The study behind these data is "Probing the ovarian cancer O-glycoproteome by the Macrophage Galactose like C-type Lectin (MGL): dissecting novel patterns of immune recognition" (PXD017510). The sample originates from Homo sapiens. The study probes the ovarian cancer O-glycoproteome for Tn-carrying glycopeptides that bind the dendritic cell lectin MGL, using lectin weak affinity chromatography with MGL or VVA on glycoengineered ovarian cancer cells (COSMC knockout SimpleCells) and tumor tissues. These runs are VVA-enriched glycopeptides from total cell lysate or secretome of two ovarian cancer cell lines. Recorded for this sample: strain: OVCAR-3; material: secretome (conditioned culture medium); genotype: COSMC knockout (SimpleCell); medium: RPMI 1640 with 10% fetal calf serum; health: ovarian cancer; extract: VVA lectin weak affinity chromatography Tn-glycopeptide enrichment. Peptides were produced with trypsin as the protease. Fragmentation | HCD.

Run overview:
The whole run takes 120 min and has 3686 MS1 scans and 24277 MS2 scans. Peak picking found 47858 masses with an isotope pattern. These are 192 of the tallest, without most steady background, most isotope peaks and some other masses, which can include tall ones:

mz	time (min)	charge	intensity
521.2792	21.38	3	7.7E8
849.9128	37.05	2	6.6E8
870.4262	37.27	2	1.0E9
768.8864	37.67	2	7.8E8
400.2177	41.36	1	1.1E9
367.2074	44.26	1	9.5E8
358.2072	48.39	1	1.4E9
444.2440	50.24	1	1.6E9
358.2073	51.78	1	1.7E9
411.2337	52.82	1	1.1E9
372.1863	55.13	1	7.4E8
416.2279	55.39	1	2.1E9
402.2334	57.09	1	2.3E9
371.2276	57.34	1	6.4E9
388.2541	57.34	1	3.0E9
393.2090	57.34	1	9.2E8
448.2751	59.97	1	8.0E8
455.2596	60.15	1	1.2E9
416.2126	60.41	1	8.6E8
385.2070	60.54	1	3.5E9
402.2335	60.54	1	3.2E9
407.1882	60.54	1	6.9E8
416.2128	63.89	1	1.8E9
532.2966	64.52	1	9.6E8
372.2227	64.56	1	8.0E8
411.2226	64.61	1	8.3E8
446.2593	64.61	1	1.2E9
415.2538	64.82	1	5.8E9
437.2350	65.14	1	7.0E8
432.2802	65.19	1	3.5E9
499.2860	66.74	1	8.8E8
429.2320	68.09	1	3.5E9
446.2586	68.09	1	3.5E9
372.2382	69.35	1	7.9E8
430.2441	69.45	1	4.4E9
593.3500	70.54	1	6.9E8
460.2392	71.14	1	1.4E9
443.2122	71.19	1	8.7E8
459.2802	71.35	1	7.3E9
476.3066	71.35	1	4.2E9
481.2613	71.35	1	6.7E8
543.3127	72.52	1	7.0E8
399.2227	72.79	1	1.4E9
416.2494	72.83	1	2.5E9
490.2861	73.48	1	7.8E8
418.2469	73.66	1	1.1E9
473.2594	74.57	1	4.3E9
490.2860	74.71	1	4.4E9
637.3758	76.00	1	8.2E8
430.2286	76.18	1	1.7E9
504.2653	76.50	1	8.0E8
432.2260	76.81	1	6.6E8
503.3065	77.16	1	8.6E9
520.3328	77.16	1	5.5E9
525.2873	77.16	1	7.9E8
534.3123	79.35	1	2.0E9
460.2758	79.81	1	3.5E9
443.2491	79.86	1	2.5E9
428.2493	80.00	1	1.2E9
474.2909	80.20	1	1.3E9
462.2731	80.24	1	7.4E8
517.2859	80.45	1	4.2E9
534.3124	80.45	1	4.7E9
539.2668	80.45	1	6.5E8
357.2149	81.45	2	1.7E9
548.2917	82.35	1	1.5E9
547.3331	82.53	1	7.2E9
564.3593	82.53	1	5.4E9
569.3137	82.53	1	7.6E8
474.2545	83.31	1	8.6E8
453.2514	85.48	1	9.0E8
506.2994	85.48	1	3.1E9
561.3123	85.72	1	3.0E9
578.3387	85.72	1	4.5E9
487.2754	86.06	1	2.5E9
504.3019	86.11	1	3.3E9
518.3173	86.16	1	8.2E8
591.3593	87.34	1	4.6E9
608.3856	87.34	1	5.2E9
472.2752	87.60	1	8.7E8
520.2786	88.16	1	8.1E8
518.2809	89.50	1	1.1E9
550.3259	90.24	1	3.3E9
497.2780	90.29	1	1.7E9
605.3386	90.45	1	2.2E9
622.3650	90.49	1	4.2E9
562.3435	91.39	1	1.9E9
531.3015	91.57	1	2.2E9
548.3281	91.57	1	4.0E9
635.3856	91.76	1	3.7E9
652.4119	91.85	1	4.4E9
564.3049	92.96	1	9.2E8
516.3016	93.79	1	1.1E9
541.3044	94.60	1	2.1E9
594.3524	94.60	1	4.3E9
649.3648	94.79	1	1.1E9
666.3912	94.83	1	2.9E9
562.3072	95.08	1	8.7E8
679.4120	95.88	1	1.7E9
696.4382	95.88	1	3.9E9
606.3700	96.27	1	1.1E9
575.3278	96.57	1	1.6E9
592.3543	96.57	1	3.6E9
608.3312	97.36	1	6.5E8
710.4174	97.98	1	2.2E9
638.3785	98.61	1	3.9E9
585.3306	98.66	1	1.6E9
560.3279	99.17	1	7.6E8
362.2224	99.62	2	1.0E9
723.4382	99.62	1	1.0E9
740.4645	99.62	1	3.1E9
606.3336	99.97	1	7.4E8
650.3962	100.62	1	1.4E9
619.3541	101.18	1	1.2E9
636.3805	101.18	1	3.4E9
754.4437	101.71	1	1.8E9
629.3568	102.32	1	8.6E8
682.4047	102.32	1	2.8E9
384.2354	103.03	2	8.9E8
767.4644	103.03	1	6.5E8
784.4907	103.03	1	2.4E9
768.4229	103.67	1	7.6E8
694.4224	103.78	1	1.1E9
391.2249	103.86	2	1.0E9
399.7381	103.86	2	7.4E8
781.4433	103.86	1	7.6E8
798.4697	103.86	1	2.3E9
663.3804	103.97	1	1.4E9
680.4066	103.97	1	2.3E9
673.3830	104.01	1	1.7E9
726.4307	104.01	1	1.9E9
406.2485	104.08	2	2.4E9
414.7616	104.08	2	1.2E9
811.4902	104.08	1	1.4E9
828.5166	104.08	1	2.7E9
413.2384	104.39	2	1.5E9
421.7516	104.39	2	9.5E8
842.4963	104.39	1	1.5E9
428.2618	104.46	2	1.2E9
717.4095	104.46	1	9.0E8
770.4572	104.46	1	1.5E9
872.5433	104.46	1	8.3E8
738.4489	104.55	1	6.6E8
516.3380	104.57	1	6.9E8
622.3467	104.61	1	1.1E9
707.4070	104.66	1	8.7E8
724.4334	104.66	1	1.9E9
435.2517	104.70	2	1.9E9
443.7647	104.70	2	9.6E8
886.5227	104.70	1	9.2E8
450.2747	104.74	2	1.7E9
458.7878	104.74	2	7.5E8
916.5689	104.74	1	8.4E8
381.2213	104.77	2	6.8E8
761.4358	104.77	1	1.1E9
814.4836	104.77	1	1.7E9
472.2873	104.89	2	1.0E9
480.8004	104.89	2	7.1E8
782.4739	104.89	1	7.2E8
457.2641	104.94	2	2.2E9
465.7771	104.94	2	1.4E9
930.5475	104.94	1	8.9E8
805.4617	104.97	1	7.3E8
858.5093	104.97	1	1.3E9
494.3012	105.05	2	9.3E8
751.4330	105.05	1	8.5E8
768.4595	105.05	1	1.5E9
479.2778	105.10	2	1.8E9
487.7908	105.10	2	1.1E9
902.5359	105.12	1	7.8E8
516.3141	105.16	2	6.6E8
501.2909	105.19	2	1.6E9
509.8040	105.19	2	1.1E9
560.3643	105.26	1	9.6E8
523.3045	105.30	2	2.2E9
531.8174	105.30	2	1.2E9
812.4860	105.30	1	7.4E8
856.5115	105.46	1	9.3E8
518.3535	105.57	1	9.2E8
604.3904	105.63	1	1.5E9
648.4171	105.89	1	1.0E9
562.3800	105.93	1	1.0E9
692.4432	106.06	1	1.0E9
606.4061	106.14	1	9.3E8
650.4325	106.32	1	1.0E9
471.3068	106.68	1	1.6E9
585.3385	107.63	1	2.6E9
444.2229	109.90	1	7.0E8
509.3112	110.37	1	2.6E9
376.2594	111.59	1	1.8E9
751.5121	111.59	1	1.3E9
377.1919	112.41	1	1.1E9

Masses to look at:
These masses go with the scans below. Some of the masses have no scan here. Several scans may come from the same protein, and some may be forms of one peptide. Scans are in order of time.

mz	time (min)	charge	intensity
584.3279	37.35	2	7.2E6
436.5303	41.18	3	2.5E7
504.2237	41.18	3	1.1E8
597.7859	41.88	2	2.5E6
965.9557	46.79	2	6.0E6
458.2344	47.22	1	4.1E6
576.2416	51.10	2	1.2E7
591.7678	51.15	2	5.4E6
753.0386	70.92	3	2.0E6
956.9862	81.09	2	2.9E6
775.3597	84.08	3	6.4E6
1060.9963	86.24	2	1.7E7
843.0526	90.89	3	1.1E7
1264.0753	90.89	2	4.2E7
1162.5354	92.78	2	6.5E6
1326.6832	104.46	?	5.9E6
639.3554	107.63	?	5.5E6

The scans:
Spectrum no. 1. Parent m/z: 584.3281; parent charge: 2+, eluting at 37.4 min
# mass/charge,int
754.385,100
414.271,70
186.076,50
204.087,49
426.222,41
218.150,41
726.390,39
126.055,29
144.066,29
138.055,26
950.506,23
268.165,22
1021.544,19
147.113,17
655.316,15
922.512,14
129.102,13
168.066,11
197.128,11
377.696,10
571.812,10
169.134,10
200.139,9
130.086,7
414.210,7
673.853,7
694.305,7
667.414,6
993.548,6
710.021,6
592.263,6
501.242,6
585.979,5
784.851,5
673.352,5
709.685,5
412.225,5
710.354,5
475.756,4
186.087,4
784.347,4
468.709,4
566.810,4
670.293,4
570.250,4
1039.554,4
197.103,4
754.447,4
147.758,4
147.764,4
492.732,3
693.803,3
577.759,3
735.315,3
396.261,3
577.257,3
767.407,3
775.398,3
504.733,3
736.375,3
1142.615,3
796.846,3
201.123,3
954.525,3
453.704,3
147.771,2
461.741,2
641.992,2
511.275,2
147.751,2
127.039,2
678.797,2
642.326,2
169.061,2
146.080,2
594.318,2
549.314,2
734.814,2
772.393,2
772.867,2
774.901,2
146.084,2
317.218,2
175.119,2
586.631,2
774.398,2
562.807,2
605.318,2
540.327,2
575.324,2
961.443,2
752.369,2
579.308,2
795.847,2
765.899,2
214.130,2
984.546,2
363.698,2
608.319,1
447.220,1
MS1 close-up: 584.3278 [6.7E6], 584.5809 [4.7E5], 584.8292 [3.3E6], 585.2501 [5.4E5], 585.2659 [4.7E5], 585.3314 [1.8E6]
Ions assigned: 147.113 y1, 218.150 y2, 317.218 y3, 414.271 y4, 667.414 y7, 754.447 y8, 954.525 y10, 214.130 b2, 414.210 b4, 501.242 b5, 655.316 b7, 754.385 b8, 377.696 b8++, 426.222 b9++, 950.506 b10, 475.756 b10++, 1021.544 b11, 511.275 b11++, 129.102 y1-H2O, 130.086 y1-NH3, 200.139 y2-H2O, 201.123 y2-NH3, 396.261 y4-H2O, 197.103 b2-NH3, 736.375 b8-H2O, 726.390 a8, 922.512 a10, 993.548 a11, 575.324 prec-H2O++, 169.134 int VP-CO, 197.128 int VP, 268.165 int PVA
Candidate peptides:
1. GRAESPGVPVAK | 99%
From: Xylosyltransferase 2 (XYLT2, Q9H1B5)

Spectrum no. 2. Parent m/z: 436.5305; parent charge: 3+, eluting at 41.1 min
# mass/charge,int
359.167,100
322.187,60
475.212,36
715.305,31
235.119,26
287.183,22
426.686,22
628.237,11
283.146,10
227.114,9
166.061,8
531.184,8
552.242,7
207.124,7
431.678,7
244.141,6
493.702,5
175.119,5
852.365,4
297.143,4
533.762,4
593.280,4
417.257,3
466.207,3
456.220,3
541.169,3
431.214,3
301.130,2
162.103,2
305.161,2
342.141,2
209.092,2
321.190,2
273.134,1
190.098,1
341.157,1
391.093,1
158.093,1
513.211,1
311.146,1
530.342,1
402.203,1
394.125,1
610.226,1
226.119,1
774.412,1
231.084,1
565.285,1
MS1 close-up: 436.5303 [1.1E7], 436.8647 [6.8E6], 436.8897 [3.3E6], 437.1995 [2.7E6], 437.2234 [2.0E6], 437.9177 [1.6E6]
Ions assigned: 175.119 y1, 322.187 y2, 552.242 y4, 715.305 y5, 852.365 y6, 426.686 y6++, 475.212 y7++, 244.141 b2, 359.167 b3, 456.220 b4, 593.280 b5, 297.143 b5++, 493.702 b8++, 158.093 y1-NH3, 305.161 y2-NH3, 466.207 y7-H2O++, 227.114 b2-NH3, 341.157 b3-H2O, 342.141 b3-NH3, 565.285 a5, 207.124 int PH-CO, 235.119 int PH, 273.134 int HY-CO, 301.130 int HY, 394.125 int YDD, 513.211 int DPHY, 531.184 int HYDD, 628.237 int PHYDD
Candidate peptides:
1. SRDPHYDDFR | 99%
From: Lipolysis-stimulated lipoprotein receptor (LSR, Q86X29)

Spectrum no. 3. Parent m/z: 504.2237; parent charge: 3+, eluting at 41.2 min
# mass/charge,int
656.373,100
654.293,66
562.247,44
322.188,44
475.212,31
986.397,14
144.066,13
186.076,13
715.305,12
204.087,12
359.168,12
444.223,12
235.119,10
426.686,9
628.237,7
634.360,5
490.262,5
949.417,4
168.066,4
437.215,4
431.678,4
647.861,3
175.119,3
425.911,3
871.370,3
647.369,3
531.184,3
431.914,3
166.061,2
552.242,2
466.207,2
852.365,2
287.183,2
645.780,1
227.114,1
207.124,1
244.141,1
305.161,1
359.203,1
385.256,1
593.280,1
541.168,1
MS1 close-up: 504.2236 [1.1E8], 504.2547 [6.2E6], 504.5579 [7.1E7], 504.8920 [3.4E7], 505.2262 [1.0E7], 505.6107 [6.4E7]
Ions assigned: 175.119 y1, 322.188 y2, 437.215 y3, 552.242 y4, 715.305 y5, 852.365 y6, 426.686 y6++, 949.417 y7, 475.212 y7++, 562.247 b3, 305.161 y2-NH3, 466.207 y7-H2O++, 531.184 int HYDD, 628.237 int PHYDD
Candidate peptides:
1. S(+203.08)RDPHYDDFR | 30%
2. something else | 70%
From: Lipolysis-stimulated lipoprotein receptor (LSR, Q86X29), if the peptide is right

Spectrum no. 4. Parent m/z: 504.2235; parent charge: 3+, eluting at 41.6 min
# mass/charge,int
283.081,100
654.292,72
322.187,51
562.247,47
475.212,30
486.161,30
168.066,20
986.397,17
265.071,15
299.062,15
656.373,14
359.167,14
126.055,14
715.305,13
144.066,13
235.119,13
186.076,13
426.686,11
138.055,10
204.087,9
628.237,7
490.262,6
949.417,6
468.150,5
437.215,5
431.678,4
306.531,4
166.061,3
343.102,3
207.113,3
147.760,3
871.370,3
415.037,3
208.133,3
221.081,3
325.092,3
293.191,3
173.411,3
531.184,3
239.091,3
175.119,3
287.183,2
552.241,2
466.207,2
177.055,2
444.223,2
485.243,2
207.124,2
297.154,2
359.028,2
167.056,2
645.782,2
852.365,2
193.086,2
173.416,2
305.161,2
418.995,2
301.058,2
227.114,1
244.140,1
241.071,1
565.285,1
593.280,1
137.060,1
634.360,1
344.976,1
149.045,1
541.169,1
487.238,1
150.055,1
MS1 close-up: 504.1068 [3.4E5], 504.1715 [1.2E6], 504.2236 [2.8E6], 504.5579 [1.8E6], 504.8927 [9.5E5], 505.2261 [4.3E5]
Ions assigned: 175.119 y1, 322.187 y2, 437.215 y3, 552.241 y4, 715.305 y5, 852.365 y6, 426.686 y6++, 949.417 y7, 475.212 y7++, 562.247 b3, 305.161 y2-NH3, 466.207 y7-H2O++, 531.184 int HYDD, 628.237 int PHYDD
Candidate peptides:
1. S(+203.08)RDPHYDDFR | 30%
2. something else | 70%
From: Lipolysis-stimulated lipoprotein receptor (LSR, Q86X29), if the peptide is right

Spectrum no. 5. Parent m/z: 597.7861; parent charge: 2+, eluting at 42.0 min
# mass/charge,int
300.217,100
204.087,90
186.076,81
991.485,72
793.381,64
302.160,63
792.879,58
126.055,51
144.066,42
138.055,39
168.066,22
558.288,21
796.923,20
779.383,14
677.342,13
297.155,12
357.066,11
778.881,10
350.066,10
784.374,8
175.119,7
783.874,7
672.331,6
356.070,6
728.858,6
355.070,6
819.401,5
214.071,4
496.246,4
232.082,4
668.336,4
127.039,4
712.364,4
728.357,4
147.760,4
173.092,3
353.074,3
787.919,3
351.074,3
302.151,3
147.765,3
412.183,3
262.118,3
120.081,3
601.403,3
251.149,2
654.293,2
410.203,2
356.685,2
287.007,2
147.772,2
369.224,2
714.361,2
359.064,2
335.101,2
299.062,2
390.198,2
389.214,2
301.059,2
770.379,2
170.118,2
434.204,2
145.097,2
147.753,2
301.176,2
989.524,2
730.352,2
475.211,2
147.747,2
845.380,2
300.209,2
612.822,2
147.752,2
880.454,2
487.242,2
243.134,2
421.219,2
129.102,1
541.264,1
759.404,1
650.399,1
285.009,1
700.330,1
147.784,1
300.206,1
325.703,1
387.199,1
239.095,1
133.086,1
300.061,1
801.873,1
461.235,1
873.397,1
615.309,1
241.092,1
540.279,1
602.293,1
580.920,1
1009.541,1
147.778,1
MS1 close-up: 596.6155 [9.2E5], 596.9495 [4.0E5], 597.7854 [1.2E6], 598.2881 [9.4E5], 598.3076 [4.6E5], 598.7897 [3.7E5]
Ions assigned: 390.198 y3, 461.235 y4, 558.288 y5, 672.331 y6, 819.401 y7, 410.203 y7++, 173.092 b2, 434.204 b4, 602.293 b6, 730.352 b7, 845.380 b8, 129.102 y1-H2O, 540.279 y5-H2O, 541.264 y5-NH3, 302.151 b3-H2O, 145.097 a2, 138.055 HexNAc fragment oxonium, 144.066 HexNAc fragment oxonium, 168.066 HexNAc-2H2O oxonium, 186.076 HexNAc-H2O oxonium, 204.087 HexNAc oxonium, 496.246 Y0++, 991.485 Y0, 262.118 int FN, 297.155 int PAQ, 412.183 int PAQD, 120.081 immonium F
Candidate peptides:
1. AT(+203.08)FNPAQDK | 90%
From: Podocalyxin (PODXL, O00592)

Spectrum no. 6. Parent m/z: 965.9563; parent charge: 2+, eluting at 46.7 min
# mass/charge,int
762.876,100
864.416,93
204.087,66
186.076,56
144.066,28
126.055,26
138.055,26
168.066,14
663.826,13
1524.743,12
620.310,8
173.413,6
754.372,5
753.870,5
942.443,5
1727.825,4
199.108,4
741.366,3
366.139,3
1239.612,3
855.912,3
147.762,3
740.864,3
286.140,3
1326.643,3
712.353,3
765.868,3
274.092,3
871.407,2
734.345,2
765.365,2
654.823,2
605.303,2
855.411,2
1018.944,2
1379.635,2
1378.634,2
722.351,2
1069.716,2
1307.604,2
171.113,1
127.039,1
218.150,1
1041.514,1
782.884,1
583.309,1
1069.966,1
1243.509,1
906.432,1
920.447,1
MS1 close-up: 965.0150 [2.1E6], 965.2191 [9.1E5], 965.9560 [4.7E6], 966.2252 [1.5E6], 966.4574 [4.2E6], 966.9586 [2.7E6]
Ions assigned: 218.150 y2, 605.303 y5, 734.345 y6, 871.407 y7, 942.443 y8, 1041.514 y9, 1239.612 y11, 620.310 y11++, 765.365 y12++, 765.868 y12++ isotope
Candidate peptides:
1. T(+203.08)PS(+203.08)PTVAHESNWAK | 35%
2. something else | 65%
From: Podocalyxin (PODXL, O00592), if the peptide is right

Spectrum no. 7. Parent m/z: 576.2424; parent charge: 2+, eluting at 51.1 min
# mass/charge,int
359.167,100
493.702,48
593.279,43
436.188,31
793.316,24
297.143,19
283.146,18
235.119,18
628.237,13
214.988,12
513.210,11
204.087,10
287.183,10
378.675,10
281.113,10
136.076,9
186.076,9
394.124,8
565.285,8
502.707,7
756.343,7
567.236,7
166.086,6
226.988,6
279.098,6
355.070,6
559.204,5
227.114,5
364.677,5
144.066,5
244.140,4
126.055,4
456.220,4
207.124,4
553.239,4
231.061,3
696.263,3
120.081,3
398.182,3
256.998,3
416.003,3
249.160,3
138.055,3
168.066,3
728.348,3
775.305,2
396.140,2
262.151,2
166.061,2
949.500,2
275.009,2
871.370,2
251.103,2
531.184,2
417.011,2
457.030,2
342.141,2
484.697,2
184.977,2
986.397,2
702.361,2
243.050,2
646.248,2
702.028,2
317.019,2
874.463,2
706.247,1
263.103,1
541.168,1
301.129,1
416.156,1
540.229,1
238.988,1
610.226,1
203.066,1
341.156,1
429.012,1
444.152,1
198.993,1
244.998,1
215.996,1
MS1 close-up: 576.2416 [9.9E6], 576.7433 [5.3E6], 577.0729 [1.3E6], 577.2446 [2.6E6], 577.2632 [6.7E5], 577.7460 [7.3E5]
Against scan 2, this peptide measures about 156.10 Da lighter. The peaks in common include scan 2's b2, b3, b4, b5, b5++ and b8++. Moved by the same mass: scan 2's y2 to 166.086 (y1 here), y4 to 396.140 (y3 here), y5 to 559.204 (y4 here), y6 to 696.263 (y5 here).
Ions assigned: 166.086 y1, 281.113 y2, 396.140 y3, 559.204 y4, 696.263 y5, 793.316 y6, 244.140 b2, 359.167 b3, 456.220 b4, 593.279 b5, 297.143 b5++, 756.343 b6, 378.675 b6++, 871.370 b7, 436.188 b7++, 986.397 b8, 493.702 b8++, 263.103 y2-H2O, 775.305 y6-H2O, 227.114 b2-NH3, 341.156 b3-H2O, 342.141 b3-NH3, 484.697 b8-H2O++, 565.285 a5, 728.348 a6, 567.236 prec-H2O++, 203.066 int DD-CO, 207.124 int PH-CO, 231.061 int DD, 235.119 int PH, 251.103 int YD-CO, 279.098 int YD, 301.129 int HY, 394.124 int YDD, 398.182 int PHY, 416.156 int HYD, 513.210 int DPHY, 531.184 int HYDD, 628.237 int PHYDD, 120.081 immonium F, 136.076 immonium Y
Candidate peptides:
1. SRDPHYDDF | 99%
From: Lipolysis-stimulated lipoprotein receptor (LSR, Q86X29)

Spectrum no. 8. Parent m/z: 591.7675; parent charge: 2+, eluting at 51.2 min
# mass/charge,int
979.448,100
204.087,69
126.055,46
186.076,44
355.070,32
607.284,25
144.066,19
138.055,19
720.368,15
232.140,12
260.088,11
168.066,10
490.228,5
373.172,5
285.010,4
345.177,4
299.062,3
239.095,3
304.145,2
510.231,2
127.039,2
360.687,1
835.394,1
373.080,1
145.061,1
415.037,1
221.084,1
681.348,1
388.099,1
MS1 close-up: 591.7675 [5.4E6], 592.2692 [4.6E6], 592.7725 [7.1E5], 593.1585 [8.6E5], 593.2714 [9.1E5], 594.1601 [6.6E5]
Ions assigned: 232.140 y2, 510.231 y4, 607.284 y5, 304.145 y5++, 720.368 y6, 360.687 y6++, 835.394 y7, 145.061 b2, 260.088 b3, 373.172 b4, 345.177 a4, 138.055 HexNAc fragment oxonium, 144.066 HexNAc fragment oxonium, 168.066 HexNAc-2H2O oxonium, 186.076 HexNAc-H2O oxonium, 204.087 HexNAc oxonium, 490.228 Y0++, 979.448 Y0
Candidate peptides:
1. S(+203.08)GDLPYDGR | 90%
From: Lipolysis-stimulated lipoprotein receptor (LSR, Q86X29)

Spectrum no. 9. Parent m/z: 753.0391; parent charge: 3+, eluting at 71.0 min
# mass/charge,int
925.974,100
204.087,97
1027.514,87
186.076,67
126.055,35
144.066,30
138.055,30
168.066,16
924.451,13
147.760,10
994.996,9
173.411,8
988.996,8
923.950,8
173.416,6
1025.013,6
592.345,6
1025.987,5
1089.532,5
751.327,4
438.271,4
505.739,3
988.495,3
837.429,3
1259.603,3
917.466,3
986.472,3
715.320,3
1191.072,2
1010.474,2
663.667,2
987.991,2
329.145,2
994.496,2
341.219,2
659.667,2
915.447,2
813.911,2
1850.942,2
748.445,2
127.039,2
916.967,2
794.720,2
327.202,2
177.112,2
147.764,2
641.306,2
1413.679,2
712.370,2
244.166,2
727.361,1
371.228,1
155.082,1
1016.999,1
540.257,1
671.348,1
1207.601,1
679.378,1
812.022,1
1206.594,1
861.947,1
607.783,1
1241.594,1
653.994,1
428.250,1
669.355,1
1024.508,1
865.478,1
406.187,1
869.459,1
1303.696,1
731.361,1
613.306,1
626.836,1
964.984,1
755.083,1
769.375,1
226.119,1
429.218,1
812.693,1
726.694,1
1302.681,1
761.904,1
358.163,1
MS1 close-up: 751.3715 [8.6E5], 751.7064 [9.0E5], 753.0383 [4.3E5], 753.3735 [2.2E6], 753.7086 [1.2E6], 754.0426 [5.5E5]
Ions assigned: 244.166 y2, 341.219 y3, 438.271 y4, 592.345 y6, 679.378 y7, 865.478 y9, 671.348 b7, 429.218 b8++, 986.472 b9, 1259.603 b12, 1413.679 b14, 1241.594 b12-H2O, 138.055 HexNAc fragment oxonium, 144.066 HexNAc fragment oxonium, 168.066 HexNAc-2H2O oxonium, 186.076 HexNAc-H2O oxonium, 204.087 HexNAc oxonium, 925.974 Y0++, 1027.514 Y1++, 1850.942 Y0, 155.082 int PG, 329.145 int AGAE
Candidate peptides:
1. RAGAEVSWEVSSPGPPPK with O-linked sugar of composition HexNAc2 (+406.159 Da) (unlocalised) | 90%
From: Proline-rich transmembrane protein 3 (PRRT3, Q5FWE3)

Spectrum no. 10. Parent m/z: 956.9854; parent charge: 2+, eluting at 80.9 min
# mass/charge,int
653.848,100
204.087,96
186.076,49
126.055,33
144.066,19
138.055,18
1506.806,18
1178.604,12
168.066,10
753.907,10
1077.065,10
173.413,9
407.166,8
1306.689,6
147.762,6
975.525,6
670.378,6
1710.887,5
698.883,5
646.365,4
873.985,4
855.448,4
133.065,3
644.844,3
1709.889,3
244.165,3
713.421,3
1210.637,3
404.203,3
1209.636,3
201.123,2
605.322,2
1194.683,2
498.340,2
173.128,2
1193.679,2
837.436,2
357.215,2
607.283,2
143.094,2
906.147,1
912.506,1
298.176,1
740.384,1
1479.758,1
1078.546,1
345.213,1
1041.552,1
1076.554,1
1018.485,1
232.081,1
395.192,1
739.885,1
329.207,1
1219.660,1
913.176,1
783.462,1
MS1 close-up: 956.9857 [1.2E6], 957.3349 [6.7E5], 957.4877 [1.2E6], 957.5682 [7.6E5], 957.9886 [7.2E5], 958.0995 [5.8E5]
Ions assigned: 244.165 y2, 345.213 y3, 670.378 y6, 783.462 y7, 912.506 y8, 1041.552 y9, 1209.636 y11, 605.322 y11++, 1306.689 y12, 653.848 y12++, 201.123 b2, 298.176 b3, 837.436 b8, 644.844 y12-H2O++, 173.128 a2, 138.055 HexNAc fragment oxonium, 144.066 HexNAc fragment oxonium, 168.066 HexNAc-2H2O oxonium, 186.076 HexNAc-H2O oxonium, 204.087 HexNAc oxonium, 753.907 Y0++, 855.448 Y1++, 1506.806 Y0, 1709.889 Y1, 395.192 int PPAE, 1210.637 y11 isotope, 1710.887 Y1 isotope
Candidate peptides:
1. SLPPAEELPVETPK + O-linked sugar of composition HexNAc2 (+406.159 Da) (site open) | 90%
From: Proline-rich transmembrane protein 3 (PRRT3, Q5FWE3)

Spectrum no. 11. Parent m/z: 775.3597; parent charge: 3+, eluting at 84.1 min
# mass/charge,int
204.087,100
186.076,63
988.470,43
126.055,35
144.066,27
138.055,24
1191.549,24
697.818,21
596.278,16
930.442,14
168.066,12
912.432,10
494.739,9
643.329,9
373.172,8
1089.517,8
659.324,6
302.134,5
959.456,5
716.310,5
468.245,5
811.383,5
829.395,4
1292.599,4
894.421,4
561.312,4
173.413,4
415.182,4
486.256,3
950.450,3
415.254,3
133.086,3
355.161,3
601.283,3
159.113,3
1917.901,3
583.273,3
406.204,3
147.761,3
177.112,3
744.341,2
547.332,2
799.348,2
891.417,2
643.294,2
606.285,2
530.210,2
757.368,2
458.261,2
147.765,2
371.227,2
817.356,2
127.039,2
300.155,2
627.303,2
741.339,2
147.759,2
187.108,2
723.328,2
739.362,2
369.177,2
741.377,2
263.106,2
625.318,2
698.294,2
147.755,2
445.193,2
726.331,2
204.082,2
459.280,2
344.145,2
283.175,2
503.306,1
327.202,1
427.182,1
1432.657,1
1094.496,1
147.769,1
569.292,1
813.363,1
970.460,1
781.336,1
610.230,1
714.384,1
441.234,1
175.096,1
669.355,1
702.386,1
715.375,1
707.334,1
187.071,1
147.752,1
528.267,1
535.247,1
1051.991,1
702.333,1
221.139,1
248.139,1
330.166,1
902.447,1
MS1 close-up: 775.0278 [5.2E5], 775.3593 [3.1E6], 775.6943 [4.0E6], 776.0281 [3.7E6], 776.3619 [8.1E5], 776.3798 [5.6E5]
Ions assigned: 406.204 y4, 535.247 y5, 606.285 y6, 707.334 y7, 891.417 y9, 988.470 y10, 494.739 y10++, 1089.517 y11, 659.324 y13++, 1432.657 y14, 187.108 b2, 302.134 b3, 373.172 b4, 486.256 b5, 601.283 b6, 716.310 b7, 829.395 b8, 930.442 b9, 970.460 y10-H2O, 355.161 b4-H2O, 468.245 b5-H2O, 583.273 b6-H2O, 698.294 b7-H2O, 811.383 b8-H2O, 912.432 b9-H2O, 159.113 a2, 458.261 a5, 902.447 a9, 138.055 HexNAc fragment oxonium, 144.066 HexNAc fragment oxonium, 168.066 HexNAc-2H2O oxonium, 186.076 HexNAc-H2O oxonium, 204.087 HexNAc oxonium, 959.456 Y0++, 1917.901 Y0, 187.071 int DA, 300.155 int DAL, 330.166 int DLT, 344.145 int LDD, 415.182 int DALD, 445.193 int DDLT
Candidate peptides:
1. SVDALDDLTPPSTAESGSR, carrying O-linked sugar of composition HexNAc2 (+406.159 Da) at an undetermined site | 90%
From: Lipolysis-stimulated lipoprotein receptor (LSR, Q86X29)

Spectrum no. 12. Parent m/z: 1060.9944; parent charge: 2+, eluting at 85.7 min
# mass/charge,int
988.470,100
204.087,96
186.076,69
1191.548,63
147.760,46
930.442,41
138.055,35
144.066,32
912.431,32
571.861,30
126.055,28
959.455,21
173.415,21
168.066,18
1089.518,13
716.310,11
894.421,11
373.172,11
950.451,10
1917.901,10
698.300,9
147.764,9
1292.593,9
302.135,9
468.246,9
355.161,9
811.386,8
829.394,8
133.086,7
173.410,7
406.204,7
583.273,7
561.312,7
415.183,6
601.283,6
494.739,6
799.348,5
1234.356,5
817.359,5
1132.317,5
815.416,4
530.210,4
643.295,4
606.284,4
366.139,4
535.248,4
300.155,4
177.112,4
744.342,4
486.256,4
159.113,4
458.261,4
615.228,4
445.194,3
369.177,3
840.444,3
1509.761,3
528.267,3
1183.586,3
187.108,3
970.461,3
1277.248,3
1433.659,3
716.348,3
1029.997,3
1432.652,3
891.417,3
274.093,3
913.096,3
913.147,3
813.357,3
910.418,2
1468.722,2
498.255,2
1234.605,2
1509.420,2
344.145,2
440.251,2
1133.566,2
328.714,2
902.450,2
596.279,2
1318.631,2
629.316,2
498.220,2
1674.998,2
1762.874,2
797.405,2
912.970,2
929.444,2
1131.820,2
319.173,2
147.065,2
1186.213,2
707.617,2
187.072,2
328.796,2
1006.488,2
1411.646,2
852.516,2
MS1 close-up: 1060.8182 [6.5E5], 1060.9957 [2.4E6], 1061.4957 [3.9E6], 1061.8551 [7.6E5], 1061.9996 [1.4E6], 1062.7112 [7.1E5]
Ions assigned: 319.173 y3, 406.204 y4, 535.248 y5, 606.284 y6, 910.418 y7, 1191.548 y10, 596.279 y10++, 1292.593 y11, 187.108 b2, 302.135 b3, 373.172 b4, 486.256 b5, 601.283 b6, 716.310 b7, 829.394 b8, 930.442 b9, 355.161 b4-H2O, 468.246 b5-H2O, 583.273 b6-H2O, 698.300 b7-H2O, 811.386 b8-H2O, 912.431 b9-H2O, 159.113 a2, 458.261 a5, 902.450 a9, 300.155 int DAL, 344.145 int LDD, 415.183 int DALD, 445.194 int DDLT
Candidate peptides:
1. SVDALDDLTPPST(+203.08)AESGSR | 75%
2. SVDALDDLTPPS(+203.08)TAESGSR | 10%
3. something else | 15%
The doubt is over which residue is modified.
From: Lipolysis-stimulated lipoprotein receptor (LSR, Q86X29)

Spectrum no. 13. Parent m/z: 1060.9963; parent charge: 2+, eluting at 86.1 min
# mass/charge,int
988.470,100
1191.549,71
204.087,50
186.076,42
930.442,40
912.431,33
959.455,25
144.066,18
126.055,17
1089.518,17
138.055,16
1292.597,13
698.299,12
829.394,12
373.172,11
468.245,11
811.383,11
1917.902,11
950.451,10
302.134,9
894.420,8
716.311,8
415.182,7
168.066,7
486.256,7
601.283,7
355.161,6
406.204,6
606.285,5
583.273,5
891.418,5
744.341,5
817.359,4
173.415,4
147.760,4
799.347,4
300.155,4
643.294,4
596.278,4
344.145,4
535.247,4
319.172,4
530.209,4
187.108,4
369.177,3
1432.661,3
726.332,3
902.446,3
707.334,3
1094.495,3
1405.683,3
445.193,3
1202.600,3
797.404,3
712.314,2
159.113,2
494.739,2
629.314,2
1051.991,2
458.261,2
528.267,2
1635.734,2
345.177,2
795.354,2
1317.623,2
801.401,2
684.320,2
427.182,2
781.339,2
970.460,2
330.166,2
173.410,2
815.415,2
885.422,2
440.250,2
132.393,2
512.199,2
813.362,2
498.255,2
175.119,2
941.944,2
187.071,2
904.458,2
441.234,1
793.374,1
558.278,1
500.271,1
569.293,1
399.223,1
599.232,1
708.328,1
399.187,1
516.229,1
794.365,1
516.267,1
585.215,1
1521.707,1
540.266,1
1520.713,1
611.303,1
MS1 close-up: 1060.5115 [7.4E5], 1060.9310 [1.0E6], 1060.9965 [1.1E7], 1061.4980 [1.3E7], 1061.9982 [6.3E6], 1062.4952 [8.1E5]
Ions assigned: 175.119 y1, 319.172 y3, 406.204 y4, 535.247 y5, 606.285 y6, 707.334 y7, 794.365 y8, 891.418 y9, 988.470 y10, 494.739 y10++, 1089.518 y11, 1202.600 y12, 1317.623 y13, 1432.661 y14, 187.108 b2, 302.134 b3, 373.172 b4, 486.256 b5, 601.283 b6, 716.311 b7, 829.394 b8, 930.442 b9, 970.460 y10-H2O, 355.161 b4-H2O, 468.245 b5-H2O, 583.273 b6-H2O, 698.299 b7-H2O, 811.383 b8-H2O, 912.431 b9-H2O, 159.113 a2, 345.177 a4, 458.261 a5, 801.401 a8, 902.446 a9, 138.055 HexNAc fragment oxonium, 144.066 HexNAc fragment oxonium, 168.066 HexNAc-2H2O oxonium, 186.076 HexNAc-H2O oxonium, 204.087 HexNAc oxonium, 959.455 Y0++, 1917.902 Y0, 187.071 int DA, 300.155 int DAL, 330.166 int DLT, 344.145 int LDD, 399.223 int VDAL, 415.182 int DALD, 445.193 int DDLT
Candidate peptides:
1. SVDALDDLTPPSTAESGSR plus O-linked sugar of composition HexNAc1 (+203.079 Da), site not determined | 90%
From: Lipolysis-stimulated lipoprotein receptor (LSR, Q86X29)

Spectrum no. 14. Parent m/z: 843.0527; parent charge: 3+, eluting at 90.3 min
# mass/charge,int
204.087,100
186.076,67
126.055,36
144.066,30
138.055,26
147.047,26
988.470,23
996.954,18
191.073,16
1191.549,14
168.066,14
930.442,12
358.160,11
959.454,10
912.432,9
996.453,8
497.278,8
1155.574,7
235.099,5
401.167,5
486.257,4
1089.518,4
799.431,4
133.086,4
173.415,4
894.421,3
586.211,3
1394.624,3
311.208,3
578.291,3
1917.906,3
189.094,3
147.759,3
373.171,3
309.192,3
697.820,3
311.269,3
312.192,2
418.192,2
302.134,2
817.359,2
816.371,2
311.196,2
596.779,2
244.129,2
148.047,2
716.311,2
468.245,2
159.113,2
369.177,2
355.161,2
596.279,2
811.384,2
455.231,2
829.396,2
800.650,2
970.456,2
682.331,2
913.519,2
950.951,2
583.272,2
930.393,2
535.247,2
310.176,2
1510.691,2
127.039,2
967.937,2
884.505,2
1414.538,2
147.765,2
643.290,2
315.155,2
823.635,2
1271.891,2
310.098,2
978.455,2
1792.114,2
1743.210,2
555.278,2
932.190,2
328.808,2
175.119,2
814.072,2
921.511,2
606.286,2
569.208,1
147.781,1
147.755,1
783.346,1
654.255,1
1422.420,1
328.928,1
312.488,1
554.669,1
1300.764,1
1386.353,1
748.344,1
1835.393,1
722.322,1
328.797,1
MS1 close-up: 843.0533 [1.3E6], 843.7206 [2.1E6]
Ions assigned: 175.119 y1, 535.247 y5, 606.286 y6, 988.470 y10, 1089.518 y11, 302.134 b3, 373.171 b4, 486.257 b5, 716.311 b7, 829.396 b8, 930.442 b9, 970.456 y10-H2O, 355.161 b4-H2O, 468.245 b5-H2O, 583.272 b6-H2O, 811.384 b8-H2O, 912.432 b9-H2O, 159.113 a2, 138.055 HexNAc fragment oxonium, 144.066 HexNAc fragment oxonium, 168.066 HexNAc-2H2O oxonium, 186.076 HexNAc-H2O oxonium, 204.087 HexNAc oxonium, 959.454 Y0++, 1917.906 Y0, 312.192 int LTP
Candidate peptides:
1. SVDALDDLTPPSTAESGSR + O-linked sugar of composition HexNAc3 (+609.238 Da) (site open) | 90%
From: Lipolysis-stimulated lipoprotein receptor (LSR, Q86X29)

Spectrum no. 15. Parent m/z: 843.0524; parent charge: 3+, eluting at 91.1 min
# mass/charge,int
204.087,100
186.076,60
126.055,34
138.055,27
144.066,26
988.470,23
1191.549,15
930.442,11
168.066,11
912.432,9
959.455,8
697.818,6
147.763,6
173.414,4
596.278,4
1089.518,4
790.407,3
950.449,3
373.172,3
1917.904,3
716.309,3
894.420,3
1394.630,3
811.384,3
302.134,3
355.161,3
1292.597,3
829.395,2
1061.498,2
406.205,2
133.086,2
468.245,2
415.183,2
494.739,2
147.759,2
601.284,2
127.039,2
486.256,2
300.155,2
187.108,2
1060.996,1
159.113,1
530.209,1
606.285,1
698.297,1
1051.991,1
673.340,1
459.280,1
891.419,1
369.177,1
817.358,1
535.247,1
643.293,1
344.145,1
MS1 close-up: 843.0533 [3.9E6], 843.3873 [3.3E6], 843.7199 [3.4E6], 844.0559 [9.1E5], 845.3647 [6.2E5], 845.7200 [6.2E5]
Ions assigned: 406.205 y4, 535.247 y5, 606.285 y6, 891.419 y9, 988.470 y10, 494.739 y10++, 1089.518 y11, 187.108 b2, 302.134 b3, 373.172 b4, 486.256 b5, 601.284 b6, 716.309 b7, 829.395 b8, 930.442 b9, 355.161 b4-H2O, 468.245 b5-H2O, 698.297 b7-H2O, 811.384 b8-H2O, 912.432 b9-H2O, 159.113 a2, 138.055 HexNAc fragment oxonium, 144.066 HexNAc fragment oxonium, 168.066 HexNAc-2H2O oxonium, 186.076 HexNAc-H2O oxonium, 204.087 HexNAc oxonium, 959.455 Y0++, 1060.996 Y1++, 1917.904 Y0, 300.155 int DAL, 344.145 int LDD, 415.183 int DALD, 1061.498 Y1++ isotope
Candidate peptides:
1. SVDALDDLTPPSTAESGSR with O-linked sugar of composition HexNAc3 (+609.238 Da) (unlocalised) | 90%
From: Lipolysis-stimulated lipoprotein receptor (LSR, Q86X29)

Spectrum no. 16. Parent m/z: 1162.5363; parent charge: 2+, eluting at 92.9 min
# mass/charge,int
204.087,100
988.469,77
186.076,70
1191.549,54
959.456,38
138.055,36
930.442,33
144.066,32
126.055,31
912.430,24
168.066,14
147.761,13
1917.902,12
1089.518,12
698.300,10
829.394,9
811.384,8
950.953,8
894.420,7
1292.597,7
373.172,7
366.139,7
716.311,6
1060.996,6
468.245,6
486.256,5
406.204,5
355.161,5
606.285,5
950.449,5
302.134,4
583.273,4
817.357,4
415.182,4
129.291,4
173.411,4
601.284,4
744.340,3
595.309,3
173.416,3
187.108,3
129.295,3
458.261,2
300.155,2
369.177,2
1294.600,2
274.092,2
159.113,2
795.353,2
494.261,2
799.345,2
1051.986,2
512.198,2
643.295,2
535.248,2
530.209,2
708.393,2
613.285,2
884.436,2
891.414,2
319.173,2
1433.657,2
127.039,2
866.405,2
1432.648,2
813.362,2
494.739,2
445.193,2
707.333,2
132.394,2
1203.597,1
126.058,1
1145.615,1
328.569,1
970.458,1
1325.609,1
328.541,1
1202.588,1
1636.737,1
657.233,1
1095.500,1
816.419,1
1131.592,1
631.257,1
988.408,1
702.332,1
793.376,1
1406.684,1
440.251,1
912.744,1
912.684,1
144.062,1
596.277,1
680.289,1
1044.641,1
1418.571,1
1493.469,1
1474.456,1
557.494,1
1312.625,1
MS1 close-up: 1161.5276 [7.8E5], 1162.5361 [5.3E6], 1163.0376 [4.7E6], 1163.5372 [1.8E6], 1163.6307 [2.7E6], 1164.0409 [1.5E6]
Ions assigned: no assignments
Candidate peptides: no confident match

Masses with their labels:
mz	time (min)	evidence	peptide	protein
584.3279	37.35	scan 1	GRAESPGVPVAK	XYLT2
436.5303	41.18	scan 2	SRDPHYDDFR	LSR
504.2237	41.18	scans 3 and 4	S(+203.08)RDPHYDDFR (only a guess)	LSR, if the peptide is right
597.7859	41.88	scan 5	AT(+203.08)FNPAQDK	PODXL
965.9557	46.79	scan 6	T(+203.08)PS(+203.08)PTVAHESNWAK (only a guess)	PODXL, if the peptide is right
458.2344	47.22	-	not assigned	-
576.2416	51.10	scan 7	SRDPHYDDF	LSR
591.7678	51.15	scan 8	S(+203.08)GDLPYDGR	LSR
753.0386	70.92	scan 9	RAGAEVSWEVSSPGPPPK and O-linked sugar of composition HexNAc2 (+406.159 Da), position not fixed by the fragments	PRRT3
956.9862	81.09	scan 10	SLPPAEELPVETPK plus O-linked sugar of composition HexNAc2 (+406.159 Da), site not determined	PRRT3
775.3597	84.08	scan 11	SVDALDDLTPPSTAESGSR, carrying O-linked sugar of composition HexNAc2 (+406.159 Da) at an undetermined site	LSR
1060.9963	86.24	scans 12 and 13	SVDALDDLTPPSTAESGSR and O-linked sugar of composition HexNAc1 (+203.079 Da), position not fixed by the fragments	LSR
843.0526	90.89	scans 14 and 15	SVDALDDLTPPSTAESGSR + O-linked sugar of composition HexNAc3 (+609.238 Da) (site open)	LSR
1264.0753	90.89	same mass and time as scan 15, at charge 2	SVDALDDLTPPSTAESGSR + O-linked sugar of composition HexNAc3 (+609.238 Da) (site open)	LSR
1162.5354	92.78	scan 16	not assigned	-
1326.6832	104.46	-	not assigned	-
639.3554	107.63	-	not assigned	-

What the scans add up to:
- Scans 2, 7, 8, 11, 12, 13, 14 and 15: 4 peptides of Lipolysis-stimulated lipoprotein receptor (LSR, Q86X29). These scans cover residues 493-511, 546-555 and 581-589 of its 649 residues. Scans 3 and 4 may belong here too.
- Scans 9 and 10: 2 peptides of Proline-rich transmembrane protein 3 (PRRT3, Q5FWE3). These scans cover residues 277-308 of its 981 residues.